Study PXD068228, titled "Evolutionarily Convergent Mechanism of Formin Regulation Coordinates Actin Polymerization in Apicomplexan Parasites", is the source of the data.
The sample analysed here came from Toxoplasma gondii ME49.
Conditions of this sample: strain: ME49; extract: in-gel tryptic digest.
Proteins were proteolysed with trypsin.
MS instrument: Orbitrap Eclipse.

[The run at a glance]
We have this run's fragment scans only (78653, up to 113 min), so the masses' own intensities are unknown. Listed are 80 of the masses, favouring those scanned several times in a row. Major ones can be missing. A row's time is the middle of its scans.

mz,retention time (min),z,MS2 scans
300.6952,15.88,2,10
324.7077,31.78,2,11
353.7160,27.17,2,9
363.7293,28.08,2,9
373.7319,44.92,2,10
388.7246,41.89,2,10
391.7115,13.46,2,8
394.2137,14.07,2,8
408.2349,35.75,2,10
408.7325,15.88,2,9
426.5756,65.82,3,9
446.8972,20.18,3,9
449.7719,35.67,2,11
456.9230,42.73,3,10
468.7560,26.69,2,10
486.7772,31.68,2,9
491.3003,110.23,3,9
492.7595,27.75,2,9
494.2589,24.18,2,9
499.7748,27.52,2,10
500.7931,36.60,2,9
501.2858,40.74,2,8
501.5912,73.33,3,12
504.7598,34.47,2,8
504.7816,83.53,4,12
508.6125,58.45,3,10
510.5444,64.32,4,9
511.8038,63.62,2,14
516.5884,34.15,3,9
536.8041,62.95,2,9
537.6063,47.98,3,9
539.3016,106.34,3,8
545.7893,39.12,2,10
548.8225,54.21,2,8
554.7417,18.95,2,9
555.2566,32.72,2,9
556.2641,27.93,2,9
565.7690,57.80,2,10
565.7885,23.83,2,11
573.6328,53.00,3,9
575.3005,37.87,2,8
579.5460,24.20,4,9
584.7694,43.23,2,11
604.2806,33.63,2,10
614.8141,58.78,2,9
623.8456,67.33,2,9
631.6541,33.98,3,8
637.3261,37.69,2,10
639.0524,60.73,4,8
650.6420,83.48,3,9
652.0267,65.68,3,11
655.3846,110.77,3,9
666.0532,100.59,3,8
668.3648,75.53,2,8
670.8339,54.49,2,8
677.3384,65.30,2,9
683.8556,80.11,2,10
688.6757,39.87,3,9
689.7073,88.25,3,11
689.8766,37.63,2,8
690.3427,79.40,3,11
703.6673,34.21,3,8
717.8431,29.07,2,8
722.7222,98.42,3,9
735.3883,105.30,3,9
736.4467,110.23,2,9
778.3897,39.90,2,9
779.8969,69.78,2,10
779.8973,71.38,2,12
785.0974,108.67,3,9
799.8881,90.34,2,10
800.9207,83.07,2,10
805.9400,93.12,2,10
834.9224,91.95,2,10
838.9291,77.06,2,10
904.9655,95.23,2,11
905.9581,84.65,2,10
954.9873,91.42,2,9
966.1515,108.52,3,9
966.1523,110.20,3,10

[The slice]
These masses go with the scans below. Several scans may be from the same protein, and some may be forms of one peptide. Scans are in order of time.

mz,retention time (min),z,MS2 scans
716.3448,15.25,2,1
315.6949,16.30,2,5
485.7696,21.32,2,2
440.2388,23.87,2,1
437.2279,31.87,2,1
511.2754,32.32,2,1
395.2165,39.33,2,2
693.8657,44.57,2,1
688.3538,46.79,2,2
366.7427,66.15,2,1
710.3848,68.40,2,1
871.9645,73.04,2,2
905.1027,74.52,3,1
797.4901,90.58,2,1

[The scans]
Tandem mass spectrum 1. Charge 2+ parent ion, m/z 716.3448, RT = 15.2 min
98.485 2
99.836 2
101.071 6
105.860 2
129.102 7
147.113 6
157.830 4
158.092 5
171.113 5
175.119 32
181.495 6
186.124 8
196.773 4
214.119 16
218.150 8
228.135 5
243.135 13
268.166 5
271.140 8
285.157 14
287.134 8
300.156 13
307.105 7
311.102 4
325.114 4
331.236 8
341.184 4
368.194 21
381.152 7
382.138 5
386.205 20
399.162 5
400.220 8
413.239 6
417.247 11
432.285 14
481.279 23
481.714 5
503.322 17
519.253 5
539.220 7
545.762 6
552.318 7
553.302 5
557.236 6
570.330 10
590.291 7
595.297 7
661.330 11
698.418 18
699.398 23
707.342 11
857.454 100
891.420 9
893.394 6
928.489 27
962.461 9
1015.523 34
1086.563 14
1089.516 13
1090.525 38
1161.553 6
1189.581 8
Possible sequences: {"GSGGSASAPVAAESQR": "near certain, 99%"}
Source protein: Hydrolase, NUDIX family protein (TGME49_227450, S8GFM7)
What each peak is:
175.119  y1
519.253  y4
590.291  y5
661.330  y6
857.454  y8
928.489  y9
1015.523  y10
1086.563  y11
158.092  y1-NH3
399.162  b6-H2O
557.236  b8-H2O
707.342  precursor-H2O++
268.166  int. APV
101.071  imm Q

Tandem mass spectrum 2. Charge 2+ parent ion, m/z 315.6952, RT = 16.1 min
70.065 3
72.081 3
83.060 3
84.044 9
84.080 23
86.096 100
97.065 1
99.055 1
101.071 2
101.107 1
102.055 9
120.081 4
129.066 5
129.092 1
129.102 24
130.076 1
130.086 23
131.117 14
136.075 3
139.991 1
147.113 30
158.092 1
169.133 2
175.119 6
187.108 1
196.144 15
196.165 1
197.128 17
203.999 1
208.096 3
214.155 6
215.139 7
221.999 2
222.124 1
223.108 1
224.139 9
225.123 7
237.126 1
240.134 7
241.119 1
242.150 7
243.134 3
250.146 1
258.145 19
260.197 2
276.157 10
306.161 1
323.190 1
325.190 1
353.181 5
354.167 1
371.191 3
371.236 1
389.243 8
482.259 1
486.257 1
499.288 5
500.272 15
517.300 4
Possible sequences: no reliable match

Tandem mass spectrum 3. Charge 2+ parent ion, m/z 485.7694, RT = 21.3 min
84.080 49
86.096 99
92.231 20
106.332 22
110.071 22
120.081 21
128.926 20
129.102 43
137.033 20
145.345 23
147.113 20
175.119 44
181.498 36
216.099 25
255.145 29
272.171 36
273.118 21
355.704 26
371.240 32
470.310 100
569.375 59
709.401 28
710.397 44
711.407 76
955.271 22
Possible sequences: {"EGSQVVVPR": "near certain, 99%"}
Source protein: Hydrolase, NUDIX family protein (TGME49_227450, S8GFM7)
What each peak is:
175.119  y1
272.171  y2
371.240  y3
470.310  y4
569.375  y5
255.145  y2-NH3
273.118  int. GSQ

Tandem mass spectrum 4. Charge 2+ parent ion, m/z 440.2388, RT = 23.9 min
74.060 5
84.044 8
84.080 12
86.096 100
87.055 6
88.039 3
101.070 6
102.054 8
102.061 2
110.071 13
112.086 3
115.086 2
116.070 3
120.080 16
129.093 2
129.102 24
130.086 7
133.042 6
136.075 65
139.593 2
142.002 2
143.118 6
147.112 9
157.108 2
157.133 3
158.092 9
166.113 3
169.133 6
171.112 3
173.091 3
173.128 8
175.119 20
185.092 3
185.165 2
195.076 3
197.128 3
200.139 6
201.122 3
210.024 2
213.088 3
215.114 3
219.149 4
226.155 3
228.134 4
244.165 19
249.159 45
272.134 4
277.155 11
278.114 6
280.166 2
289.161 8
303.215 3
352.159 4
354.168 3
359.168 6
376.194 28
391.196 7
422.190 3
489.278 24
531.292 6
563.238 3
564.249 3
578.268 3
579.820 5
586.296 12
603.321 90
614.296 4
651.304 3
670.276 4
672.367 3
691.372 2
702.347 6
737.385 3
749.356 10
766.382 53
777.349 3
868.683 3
Possible sequences: {"IYNLSGGR": "near certain, 99%"}
Source protein: Embryo sac development arrest EDA7, putative (TGME49_295320, S8GKW1)
What each peak is:
175.119  y1
289.161  y3
376.194  y4
489.278  y5
603.321  y6
766.382  y7
277.155  b2
391.196  b3
157.108  y1-H2O
158.092  y1-NH3
215.114  y2-NH3
272.134  y3-NH3
359.168  y4-NH3
586.296  y6-NH3
749.356  y7-NH3
249.159  a2
173.128  int. LS-CO
200.139  int. NL-CO
201.122  int. LS
228.134  int. NL
278.114  int. YN
86.096  imm L/I
87.055  imm N
112.086  imm R-NH3
136.075  imm Y

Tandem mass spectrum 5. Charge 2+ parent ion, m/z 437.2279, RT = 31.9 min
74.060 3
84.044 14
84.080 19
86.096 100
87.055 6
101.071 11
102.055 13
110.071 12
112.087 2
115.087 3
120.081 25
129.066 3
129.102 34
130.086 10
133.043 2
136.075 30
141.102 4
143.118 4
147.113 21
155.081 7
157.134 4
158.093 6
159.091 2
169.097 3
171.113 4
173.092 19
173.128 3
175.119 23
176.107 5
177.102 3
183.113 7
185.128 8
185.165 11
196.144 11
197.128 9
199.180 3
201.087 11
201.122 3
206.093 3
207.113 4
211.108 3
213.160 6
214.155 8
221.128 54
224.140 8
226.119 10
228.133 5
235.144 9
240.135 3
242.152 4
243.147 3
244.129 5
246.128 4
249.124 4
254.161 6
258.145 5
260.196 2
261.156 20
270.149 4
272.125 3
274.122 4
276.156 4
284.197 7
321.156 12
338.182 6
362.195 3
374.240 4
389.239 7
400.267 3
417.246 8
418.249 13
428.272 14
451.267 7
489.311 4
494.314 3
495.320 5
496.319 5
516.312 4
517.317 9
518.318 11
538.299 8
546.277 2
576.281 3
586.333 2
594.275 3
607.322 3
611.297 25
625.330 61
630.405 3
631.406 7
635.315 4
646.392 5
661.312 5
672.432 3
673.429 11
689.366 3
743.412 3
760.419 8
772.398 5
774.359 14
Possible sequences: {"TFSSIYR": "near certain, 99%"}
Source protein: Hydrolase, NUDIX family protein (TGME49_227450, S8GFM7)
What each peak is:
175.119  y1
338.182  y2
451.267  y3
538.299  y4
625.330  y5
772.398  y6
249.124  b2
158.093  y1-NH3
321.156  y2-NH3
607.322  y5-H2O
74.060  a1
221.128  a2
86.096  imm L/I
112.087  imm R-NH3
120.081  imm F
136.075  imm Y

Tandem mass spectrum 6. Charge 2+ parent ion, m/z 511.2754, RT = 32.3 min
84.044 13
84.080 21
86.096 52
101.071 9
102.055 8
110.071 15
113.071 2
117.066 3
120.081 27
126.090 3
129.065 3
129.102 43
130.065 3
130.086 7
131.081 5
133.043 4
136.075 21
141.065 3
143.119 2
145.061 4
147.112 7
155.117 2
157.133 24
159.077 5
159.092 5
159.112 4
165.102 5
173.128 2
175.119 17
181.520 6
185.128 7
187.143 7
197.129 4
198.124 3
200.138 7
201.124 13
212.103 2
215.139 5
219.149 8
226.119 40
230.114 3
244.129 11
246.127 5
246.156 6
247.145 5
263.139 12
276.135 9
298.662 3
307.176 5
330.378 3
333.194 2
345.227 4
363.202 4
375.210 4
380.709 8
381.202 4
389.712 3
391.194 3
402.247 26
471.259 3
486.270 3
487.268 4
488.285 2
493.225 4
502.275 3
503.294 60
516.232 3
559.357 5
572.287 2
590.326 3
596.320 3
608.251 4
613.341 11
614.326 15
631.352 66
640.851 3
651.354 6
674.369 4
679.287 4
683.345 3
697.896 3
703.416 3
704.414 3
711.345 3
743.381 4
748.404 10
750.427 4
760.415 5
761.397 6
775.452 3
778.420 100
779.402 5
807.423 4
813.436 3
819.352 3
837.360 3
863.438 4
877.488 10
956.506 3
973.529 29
Possible sequences: {"GSVFQTGVAR": "near certain, 99%"}
Source protein: Hydrolase, NUDIX family protein (TGME49_227450, S8GFM7)
What each peak is:
175.119  y1
246.156  y2
345.227  y3
402.247  y4
503.294  y5
631.352  y6
778.420  y7
389.712  y7++
877.488  y8
145.061  b2
244.129  b3
391.194  b4
486.270  y5-NH3
613.341  y6-H2O
614.326  y6-NH3
307.176  y6-H2O++
760.415  y7-H2O
761.397  y7-NH3
380.709  y7-H2O++
381.202  y7-NH3++
226.119  b3-H2O
117.066  a2
363.202  a4
502.275  precursor-H2O++
131.081  int. TG-CO
141.065  int. TG-H2O
159.077  int. TG
212.103  int. QT-H2O
219.149  int. VF-CO
230.114  int. QT
247.145  int. VF
276.135  int. FQ
84.044  imm Q-NH3
101.071  imm Q
120.081  imm F
Likely co-fragmented peptide: KKGEQEIQYTGTADC[Carbamidomethyl]WK, charge 4, m/z 511.25; its peaks: y1 147.112, y2 333.194, y3 493.225, y4 608.251, y5 679.287, y7 837.360

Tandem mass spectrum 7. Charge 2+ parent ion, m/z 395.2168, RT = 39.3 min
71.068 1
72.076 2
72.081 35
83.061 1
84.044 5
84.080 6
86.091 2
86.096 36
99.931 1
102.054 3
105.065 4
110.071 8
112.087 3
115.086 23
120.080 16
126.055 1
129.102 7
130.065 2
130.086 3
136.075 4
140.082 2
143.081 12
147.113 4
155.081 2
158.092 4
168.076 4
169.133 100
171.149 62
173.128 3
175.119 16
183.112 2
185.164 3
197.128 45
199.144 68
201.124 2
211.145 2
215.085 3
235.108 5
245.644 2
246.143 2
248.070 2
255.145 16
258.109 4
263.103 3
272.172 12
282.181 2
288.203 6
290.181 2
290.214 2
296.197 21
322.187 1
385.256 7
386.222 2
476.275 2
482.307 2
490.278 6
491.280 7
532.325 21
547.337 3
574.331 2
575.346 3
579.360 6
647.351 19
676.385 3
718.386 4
Possible sequences: {"AADFLPR": "near certain, 99%"}
Source protein: Embryo sac development arrest EDA7, putative (TGME49_295320, S8GKW1)
What each peak is:
175.119  y1
272.172  y2
385.256  y3
532.325  y4
647.351  y5
718.386  y6
143.081  b2
258.109  b3
158.092  y1-NH3
255.145  y2-NH3
115.086  a2
86.096  imm L/I
112.087  imm R-NH3
120.080  imm F

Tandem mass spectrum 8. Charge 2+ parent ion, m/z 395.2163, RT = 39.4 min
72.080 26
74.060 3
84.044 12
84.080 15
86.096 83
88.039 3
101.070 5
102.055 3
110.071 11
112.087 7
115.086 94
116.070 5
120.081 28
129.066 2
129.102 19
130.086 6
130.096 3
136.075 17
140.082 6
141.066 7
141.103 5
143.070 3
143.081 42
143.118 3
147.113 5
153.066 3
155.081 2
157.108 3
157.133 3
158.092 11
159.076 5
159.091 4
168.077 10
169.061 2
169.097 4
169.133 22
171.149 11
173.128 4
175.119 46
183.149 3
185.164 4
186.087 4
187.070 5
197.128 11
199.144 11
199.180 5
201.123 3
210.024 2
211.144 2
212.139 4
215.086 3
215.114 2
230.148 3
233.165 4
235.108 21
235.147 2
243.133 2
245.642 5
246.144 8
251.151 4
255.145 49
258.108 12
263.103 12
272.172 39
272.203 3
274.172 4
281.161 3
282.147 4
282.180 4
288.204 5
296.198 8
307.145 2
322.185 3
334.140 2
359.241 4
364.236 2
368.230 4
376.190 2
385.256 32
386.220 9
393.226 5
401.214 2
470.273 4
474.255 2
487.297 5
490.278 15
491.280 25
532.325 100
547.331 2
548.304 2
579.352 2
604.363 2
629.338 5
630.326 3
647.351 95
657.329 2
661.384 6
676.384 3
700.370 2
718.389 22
Same precursor as scan 7 and at about the same time. Shared peaks include that scan's b2, b3, y1, y2, y3, y4, y5 and y6.
Possible sequences: {"AADFLPR": "near certain, 99%"}
Source protein: Embryo sac development arrest EDA7, putative (TGME49_295320, S8GKW1)
What each peak is:
175.119  y1
272.172  y2
385.256  y3
532.325  y4
647.351  y5
718.389  y6
143.081  b2
258.108  b3
157.108  y1-H2O
158.092  y1-NH3
255.145  y2-NH3
368.230  y3-NH3
629.338  y5-H2O
630.326  y5-NH3
115.086  a2
159.076  int. AD-CO
183.149  int. LP-CO
187.070  int. AD
211.144  int. LP
235.108  int. DF-CO
263.103  int. DF
334.140  int. ADF
376.190  int. DFL
86.096  imm L/I
88.039  imm D
112.087  imm R-NH3
120.081  imm F

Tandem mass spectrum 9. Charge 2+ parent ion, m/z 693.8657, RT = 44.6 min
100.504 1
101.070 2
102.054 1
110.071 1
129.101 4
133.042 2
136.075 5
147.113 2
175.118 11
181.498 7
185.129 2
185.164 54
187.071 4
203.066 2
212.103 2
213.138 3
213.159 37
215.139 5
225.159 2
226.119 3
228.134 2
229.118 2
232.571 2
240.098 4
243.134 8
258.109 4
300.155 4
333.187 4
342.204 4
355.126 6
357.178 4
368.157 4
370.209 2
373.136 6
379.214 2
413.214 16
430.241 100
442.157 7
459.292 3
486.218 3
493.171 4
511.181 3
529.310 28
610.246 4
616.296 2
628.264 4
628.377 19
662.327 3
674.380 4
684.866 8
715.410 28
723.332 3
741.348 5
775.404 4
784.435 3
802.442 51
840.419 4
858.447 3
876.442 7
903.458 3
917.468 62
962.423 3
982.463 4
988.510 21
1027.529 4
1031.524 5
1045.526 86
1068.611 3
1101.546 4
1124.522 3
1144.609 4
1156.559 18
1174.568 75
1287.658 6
Possible sequences: {"VLEGADSSVVPGTR": "near certain, 99%"}
Source protein: Hydrolase, NUDIX family protein (TGME49_227450, S8GFM7)
What each peak is:
175.118  y1
333.187  y3
430.241  y4
529.310  y5
628.377  y6
715.410  y7
802.442  y8
917.468  y9
988.510  y10
1045.526  y11
1174.568  y12
1287.658  y13
213.159  b2
342.204  b3
413.214  y4-NH3
784.435  y8-H2O
1156.559  y12-H2O
741.348  b8-H2O
185.164  a2
684.866  precursor-H2O++
187.071  int. EG
203.066  int. DS
215.139  int. LE-CO
240.098  int. EGA-H2O
243.134  int. LE
258.109  int. EGA
300.155  int. LEG
373.136  int. EGAD
102.054  imm E

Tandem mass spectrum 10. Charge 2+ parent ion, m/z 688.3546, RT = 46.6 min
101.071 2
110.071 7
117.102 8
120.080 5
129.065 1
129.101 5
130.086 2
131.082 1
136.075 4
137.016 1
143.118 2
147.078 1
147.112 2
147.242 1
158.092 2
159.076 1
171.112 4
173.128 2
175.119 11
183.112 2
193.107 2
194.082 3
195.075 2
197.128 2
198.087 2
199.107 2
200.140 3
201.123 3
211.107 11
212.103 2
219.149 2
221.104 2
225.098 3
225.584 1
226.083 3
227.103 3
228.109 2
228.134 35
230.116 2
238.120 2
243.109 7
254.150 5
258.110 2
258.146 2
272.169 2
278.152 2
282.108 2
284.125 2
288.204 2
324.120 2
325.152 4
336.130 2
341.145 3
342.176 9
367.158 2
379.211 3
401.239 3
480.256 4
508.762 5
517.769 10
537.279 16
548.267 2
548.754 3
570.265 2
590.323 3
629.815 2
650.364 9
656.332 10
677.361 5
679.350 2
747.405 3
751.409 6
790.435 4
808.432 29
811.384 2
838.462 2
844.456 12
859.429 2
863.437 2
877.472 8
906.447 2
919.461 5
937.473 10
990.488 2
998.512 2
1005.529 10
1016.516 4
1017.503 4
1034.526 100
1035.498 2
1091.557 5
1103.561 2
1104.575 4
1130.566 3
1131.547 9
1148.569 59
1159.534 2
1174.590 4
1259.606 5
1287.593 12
Possible sequences: {"VQNPEGTIGTGFR": "near certain, 99%"}
Source protein: Hydrolase, NUDIX family protein (TGME49_227450, S8GFM7)
What each peak is:
175.119  y1
379.211  y3
480.256  y4
537.279  y5
650.364  y6
751.409  y7
808.432  y8
937.473  y9
1034.526  y10
517.769  y10++
1148.569  y11
228.134  b2
342.176  b3
158.092  y1-NH3
919.461  y9-H2O
1016.516  y10-H2O
1017.503  y10-NH3
508.762  y10-H2O++
1130.566  y11-H2O
1131.547  y11-NH3
1259.606  y12-NH3
629.815  y12-H2O++
211.107  b2-NH3
325.152  b3-NH3
200.140  a2
679.350  precursor-H2O++
131.082  int. GT-CO
143.118  int. IG-CO
159.076  int. GT
171.112  int. IG
199.107  int. PE-CO
212.103  int. NP
227.103  int. PE
243.109  int. QN
284.125  int. PEG
341.145  int. NPE
101.071  imm Q
120.080  imm F

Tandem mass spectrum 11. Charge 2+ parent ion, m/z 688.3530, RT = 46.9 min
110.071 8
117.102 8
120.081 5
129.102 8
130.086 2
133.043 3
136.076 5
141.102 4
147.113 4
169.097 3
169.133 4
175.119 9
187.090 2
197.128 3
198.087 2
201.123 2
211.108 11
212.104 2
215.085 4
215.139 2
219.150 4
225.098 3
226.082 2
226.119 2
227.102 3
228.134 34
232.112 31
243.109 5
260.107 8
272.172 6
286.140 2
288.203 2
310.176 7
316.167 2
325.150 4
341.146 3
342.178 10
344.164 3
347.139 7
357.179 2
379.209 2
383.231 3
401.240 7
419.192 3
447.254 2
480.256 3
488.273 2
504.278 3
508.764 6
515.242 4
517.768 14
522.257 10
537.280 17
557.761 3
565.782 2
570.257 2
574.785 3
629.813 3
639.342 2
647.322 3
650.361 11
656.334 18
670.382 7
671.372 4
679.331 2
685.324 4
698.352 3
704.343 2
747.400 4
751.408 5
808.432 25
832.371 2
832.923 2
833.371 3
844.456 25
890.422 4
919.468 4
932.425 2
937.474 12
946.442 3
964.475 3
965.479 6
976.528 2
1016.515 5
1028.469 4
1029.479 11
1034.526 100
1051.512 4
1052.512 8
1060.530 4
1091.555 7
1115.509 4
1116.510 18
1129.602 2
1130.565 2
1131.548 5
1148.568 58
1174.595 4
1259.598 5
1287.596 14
Same precursor as scan 10 and at about the same time. The peaks in common include scan 10's y5, y6, y7, y8, y9, y10, y10++ and y11.
Possible sequences: {"VQNPEGTIGTGFR": "near certain, 99%"}
Source protein: Hydrolase, NUDIX family protein (TGME49_227450, S8GFM7)
What each peak is:
175.119  y1
379.209  y3
480.256  y4
537.280  y5
650.361  y6
751.408  y7
808.432  y8
937.474  y9
1034.526  y10
517.768  y10++
1148.568  y11
574.785  y11++
228.134  b2
342.178  b3
919.468  y9-H2O
1016.515  y10-H2O
508.764  y10-H2O++
1130.565  y11-H2O
1131.548  y11-NH3
565.782  y11-H2O++
1259.598  y12-NH3
629.813  y12-H2O++
211.108  b2-NH3
325.150  b3-NH3
197.128  int. TI-H2O
212.104  int. NP
215.139  int. TI
227.102  int. PE
243.109  int. QN
341.146  int. NPE
120.081  imm F
Likely co-fragmented peptide: C[Carbamidomethyl]VSPVM[Oxidation]YPDYK, charge 2, m/z 687.81; its peaks: y1 147.113, b2 260.107, y2 310.176, b3 347.139, y4 522.257, y5 685.324, y8 1028.469, y9 1115.509

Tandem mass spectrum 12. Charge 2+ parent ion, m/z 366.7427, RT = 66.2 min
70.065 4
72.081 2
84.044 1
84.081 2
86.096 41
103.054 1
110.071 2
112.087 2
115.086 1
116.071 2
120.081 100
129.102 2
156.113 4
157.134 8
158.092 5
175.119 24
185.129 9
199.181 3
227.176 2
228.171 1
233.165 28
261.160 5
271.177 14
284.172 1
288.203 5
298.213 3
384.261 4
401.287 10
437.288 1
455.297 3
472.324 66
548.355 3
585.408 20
Possible sequences: unassigned

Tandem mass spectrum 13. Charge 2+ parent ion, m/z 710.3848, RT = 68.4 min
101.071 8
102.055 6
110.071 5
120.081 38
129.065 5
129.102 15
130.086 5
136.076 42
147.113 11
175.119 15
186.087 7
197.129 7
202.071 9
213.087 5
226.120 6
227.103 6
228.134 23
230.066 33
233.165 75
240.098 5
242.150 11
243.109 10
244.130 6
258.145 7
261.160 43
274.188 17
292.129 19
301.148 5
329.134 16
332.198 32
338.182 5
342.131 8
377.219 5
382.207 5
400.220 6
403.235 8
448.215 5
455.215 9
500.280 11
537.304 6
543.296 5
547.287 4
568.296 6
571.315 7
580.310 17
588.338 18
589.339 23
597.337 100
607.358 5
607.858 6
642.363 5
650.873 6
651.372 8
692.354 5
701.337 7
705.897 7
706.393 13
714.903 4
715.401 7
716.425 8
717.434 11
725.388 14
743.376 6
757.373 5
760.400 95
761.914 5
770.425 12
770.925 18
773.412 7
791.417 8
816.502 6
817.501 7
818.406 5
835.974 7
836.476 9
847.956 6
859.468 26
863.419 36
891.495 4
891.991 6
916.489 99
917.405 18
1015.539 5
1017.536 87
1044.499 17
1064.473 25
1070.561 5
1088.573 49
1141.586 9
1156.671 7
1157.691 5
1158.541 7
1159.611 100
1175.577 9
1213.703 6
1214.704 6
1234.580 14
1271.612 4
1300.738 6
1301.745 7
Possible sequences: {"FIAATGVYPPEVR": "near certain, 99%"}
Source protein: Embryo sac development arrest EDA7, putative (TGME49_295320, S8GKW1)
What each peak is:
175.119  y1
274.188  y2
500.280  y4
597.337  y5
760.400  y6
859.468  y7
916.489  y8
1088.573  y10
1159.611  y11
580.310  y11++
261.160  b2
332.198  b3
403.235  b4
1017.536  b10
743.376  y6-NH3
1070.561  y10-H2O
543.296  b6-H2O
642.363  b7-H2O
233.165  a2
226.120  int. AAT-H2O
227.103  int. PE
244.130  int. AAT
258.145  int. TGV
102.055  imm E
120.081  imm F
136.076  imm Y

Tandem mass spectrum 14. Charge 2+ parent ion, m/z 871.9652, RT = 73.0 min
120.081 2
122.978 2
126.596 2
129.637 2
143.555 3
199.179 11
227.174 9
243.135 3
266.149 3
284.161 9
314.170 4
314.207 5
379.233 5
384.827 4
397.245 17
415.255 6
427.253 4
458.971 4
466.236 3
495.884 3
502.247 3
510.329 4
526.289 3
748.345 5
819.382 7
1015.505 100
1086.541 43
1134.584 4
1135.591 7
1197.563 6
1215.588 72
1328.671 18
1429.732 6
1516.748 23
Possible sequences: {"ILSTIEAPVASVEEER": "near certain, 99%"}
Source protein: Embryo sac development arrest EDA7, putative (TGME49_295320, S8GKW1)
What each peak is:
748.345  y6
819.382  y7
1015.505  y9
1086.541  y10
1215.588  y11
1328.671  y12
1516.748  y14
227.174  b2
314.207  b3
415.255  b4
1197.563  y11-H2O
397.245  b4-H2O
510.329  b5-H2O
199.179  a2
243.135  int. IE
314.170  int. IEA

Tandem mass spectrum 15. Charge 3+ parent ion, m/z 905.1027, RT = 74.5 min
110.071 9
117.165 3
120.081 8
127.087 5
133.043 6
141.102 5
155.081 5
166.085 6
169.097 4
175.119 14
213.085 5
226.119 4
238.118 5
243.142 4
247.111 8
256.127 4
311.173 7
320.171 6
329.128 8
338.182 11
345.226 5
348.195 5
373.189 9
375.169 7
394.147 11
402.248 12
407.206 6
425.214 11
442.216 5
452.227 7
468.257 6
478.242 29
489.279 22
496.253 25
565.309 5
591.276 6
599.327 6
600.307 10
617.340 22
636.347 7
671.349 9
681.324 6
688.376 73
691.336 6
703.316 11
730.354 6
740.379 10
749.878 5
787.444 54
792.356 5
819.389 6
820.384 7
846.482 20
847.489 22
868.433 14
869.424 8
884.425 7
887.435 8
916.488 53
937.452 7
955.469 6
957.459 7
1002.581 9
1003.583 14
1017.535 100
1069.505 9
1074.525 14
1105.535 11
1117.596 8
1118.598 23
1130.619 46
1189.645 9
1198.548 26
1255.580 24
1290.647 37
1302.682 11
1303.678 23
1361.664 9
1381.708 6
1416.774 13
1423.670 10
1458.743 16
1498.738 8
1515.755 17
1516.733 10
Possible sequences: {"SLHSAPFQSNEGPAC[Carbamidomethyl]LTEVAQSGGLR": "near certain, 99%"}
Source protein: Hydrolase, NUDIX family protein (TGME49_227450, S8GFM7)
What each peak is:
175.119  y1
345.226  y3
402.248  y4
489.279  y5
617.340  y6
688.376  y7
787.444  y8
916.488  y9
1017.535  y10
1130.619  y11
1290.647  y12
1361.664  y13
1458.743  y14
1515.755  y15
338.182  b3
425.214  b4
496.253  b5
740.379  b7
868.433  b8
955.469  b9
478.242  b9++
1069.505  b10
1198.548  b11
1255.580  b12
1423.670  b14
792.356  b15++
599.327  y6-H2O
600.307  y6-NH3
671.349  y7-NH3
1498.738  y15-NH3
749.878  y15-NH3++
320.171  b3-H2O
407.206  b4-H2O
937.452  b9-H2O
591.276  b11-NH3++
703.316  b14-H2O++
468.257  a5
127.087  int. GP-CO
141.102  int. AP-CO
155.081  int. GP
169.097  int. AP
226.119  int. GPA
329.128  int. PAC[Carbamidomethyl]
373.189  int. PFQ
375.169  int. C[Carbamidomethyl]LT
442.216  int. PAC[Carbamidomethyl]L
110.071  imm H
120.081  imm F
133.043  imm C(cam)

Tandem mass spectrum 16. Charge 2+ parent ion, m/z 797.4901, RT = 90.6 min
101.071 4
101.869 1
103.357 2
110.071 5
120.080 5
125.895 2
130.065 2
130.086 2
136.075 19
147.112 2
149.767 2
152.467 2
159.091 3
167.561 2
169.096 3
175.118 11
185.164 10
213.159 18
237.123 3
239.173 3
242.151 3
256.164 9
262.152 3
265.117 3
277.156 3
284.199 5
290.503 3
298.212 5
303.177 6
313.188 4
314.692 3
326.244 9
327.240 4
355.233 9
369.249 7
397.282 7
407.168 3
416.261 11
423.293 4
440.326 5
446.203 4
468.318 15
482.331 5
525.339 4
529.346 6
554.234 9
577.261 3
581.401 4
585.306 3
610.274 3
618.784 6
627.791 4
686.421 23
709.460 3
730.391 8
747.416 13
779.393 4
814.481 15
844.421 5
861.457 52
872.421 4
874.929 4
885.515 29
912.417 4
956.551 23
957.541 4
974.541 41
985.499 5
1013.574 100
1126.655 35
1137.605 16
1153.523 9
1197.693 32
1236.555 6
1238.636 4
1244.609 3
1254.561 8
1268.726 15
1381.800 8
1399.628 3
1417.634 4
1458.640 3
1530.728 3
Possible sequences: {"VLLAALGAAQPTLLSR": "near certain, 99%"}
Source protein: Hydrolase, NUDIX family protein (TGME49_227450, S8GFM7)
What each peak is:
175.118  y1
262.152  y2
686.421  y6
814.481  y7
885.515  y8
956.551  y9
1013.574  y10
1126.655  y11
1197.693  y12
1268.726  y13
1381.800  y14
213.159  b2
326.244  b3
397.282  b4
468.318  b5
581.401  b6
709.460  b8
185.164  a2
440.326  a5
242.151  int. ALG
256.164  int. LAA
298.212  int. LLA
313.188  int. AALG
369.249  int. LLAA
101.071  imm Q

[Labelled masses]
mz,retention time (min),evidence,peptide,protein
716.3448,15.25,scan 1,GSGGSASAPVAAESQR,"Hydrolase, NUDIX family protein (S8GFM7)"
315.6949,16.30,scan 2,unknown,-
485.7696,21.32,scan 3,EGSQVVVPR,"Hydrolase, NUDIX family protein (S8GFM7)"
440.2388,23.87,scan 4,IYNLSGGR,"Embryo sac development arrest EDA7, putative (S8GKW1)"
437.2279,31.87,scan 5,TFSSIYR,"Hydrolase, NUDIX family protein (S8GFM7)"
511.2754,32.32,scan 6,GSVFQTGVAR,"Hydrolase, NUDIX family protein (S8GFM7)"
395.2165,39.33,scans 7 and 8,AADFLPR,"Embryo sac development arrest EDA7, putative (S8GKW1)"
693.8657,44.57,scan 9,VLEGADSSVVPGTR,"Hydrolase, NUDIX family protein (S8GFM7)"
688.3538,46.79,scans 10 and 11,VQNPEGTIGTGFR,"Hydrolase, NUDIX family protein (S8GFM7)"
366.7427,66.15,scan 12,unknown,-
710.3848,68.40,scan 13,FIAATGVYPPEVR,"Embryo sac development arrest EDA7, putative (S8GKW1)"
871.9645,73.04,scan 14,ILSTIEAPVASVEEER,"Embryo sac development arrest EDA7, putative (S8GKW1)"
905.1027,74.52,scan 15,SLHSAPFQSNEGPAC[Carbamidomethyl]LTEVAQSGGLR,"Hydrolase, NUDIX family protein (S8GFM7)"
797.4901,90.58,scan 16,VLLAALGAAQPTLLSR,"Hydrolase, NUDIX family protein (S8GFM7)"

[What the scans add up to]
- Scans 1, 3, 5, 6, 9, 10, 11, 15 and 16: 8 peptides of Hydrolase, NUDIX family protein (TGME49_227450, S8GFM7). These scans cover residues 42-57, 70-78, 97-110, 115-127, 136-142, 201-210, 314-339 and 380-395 of its 2063 residues.
- Scans 4, 7, 8, 13 and 14: 4 peptides of Embryo sac development arrest EDA7, putative (TGME49_295320, S8GKW1). These scans cover residues 13-20, 23-29, 74-86 and 382-397 of its 627 residues.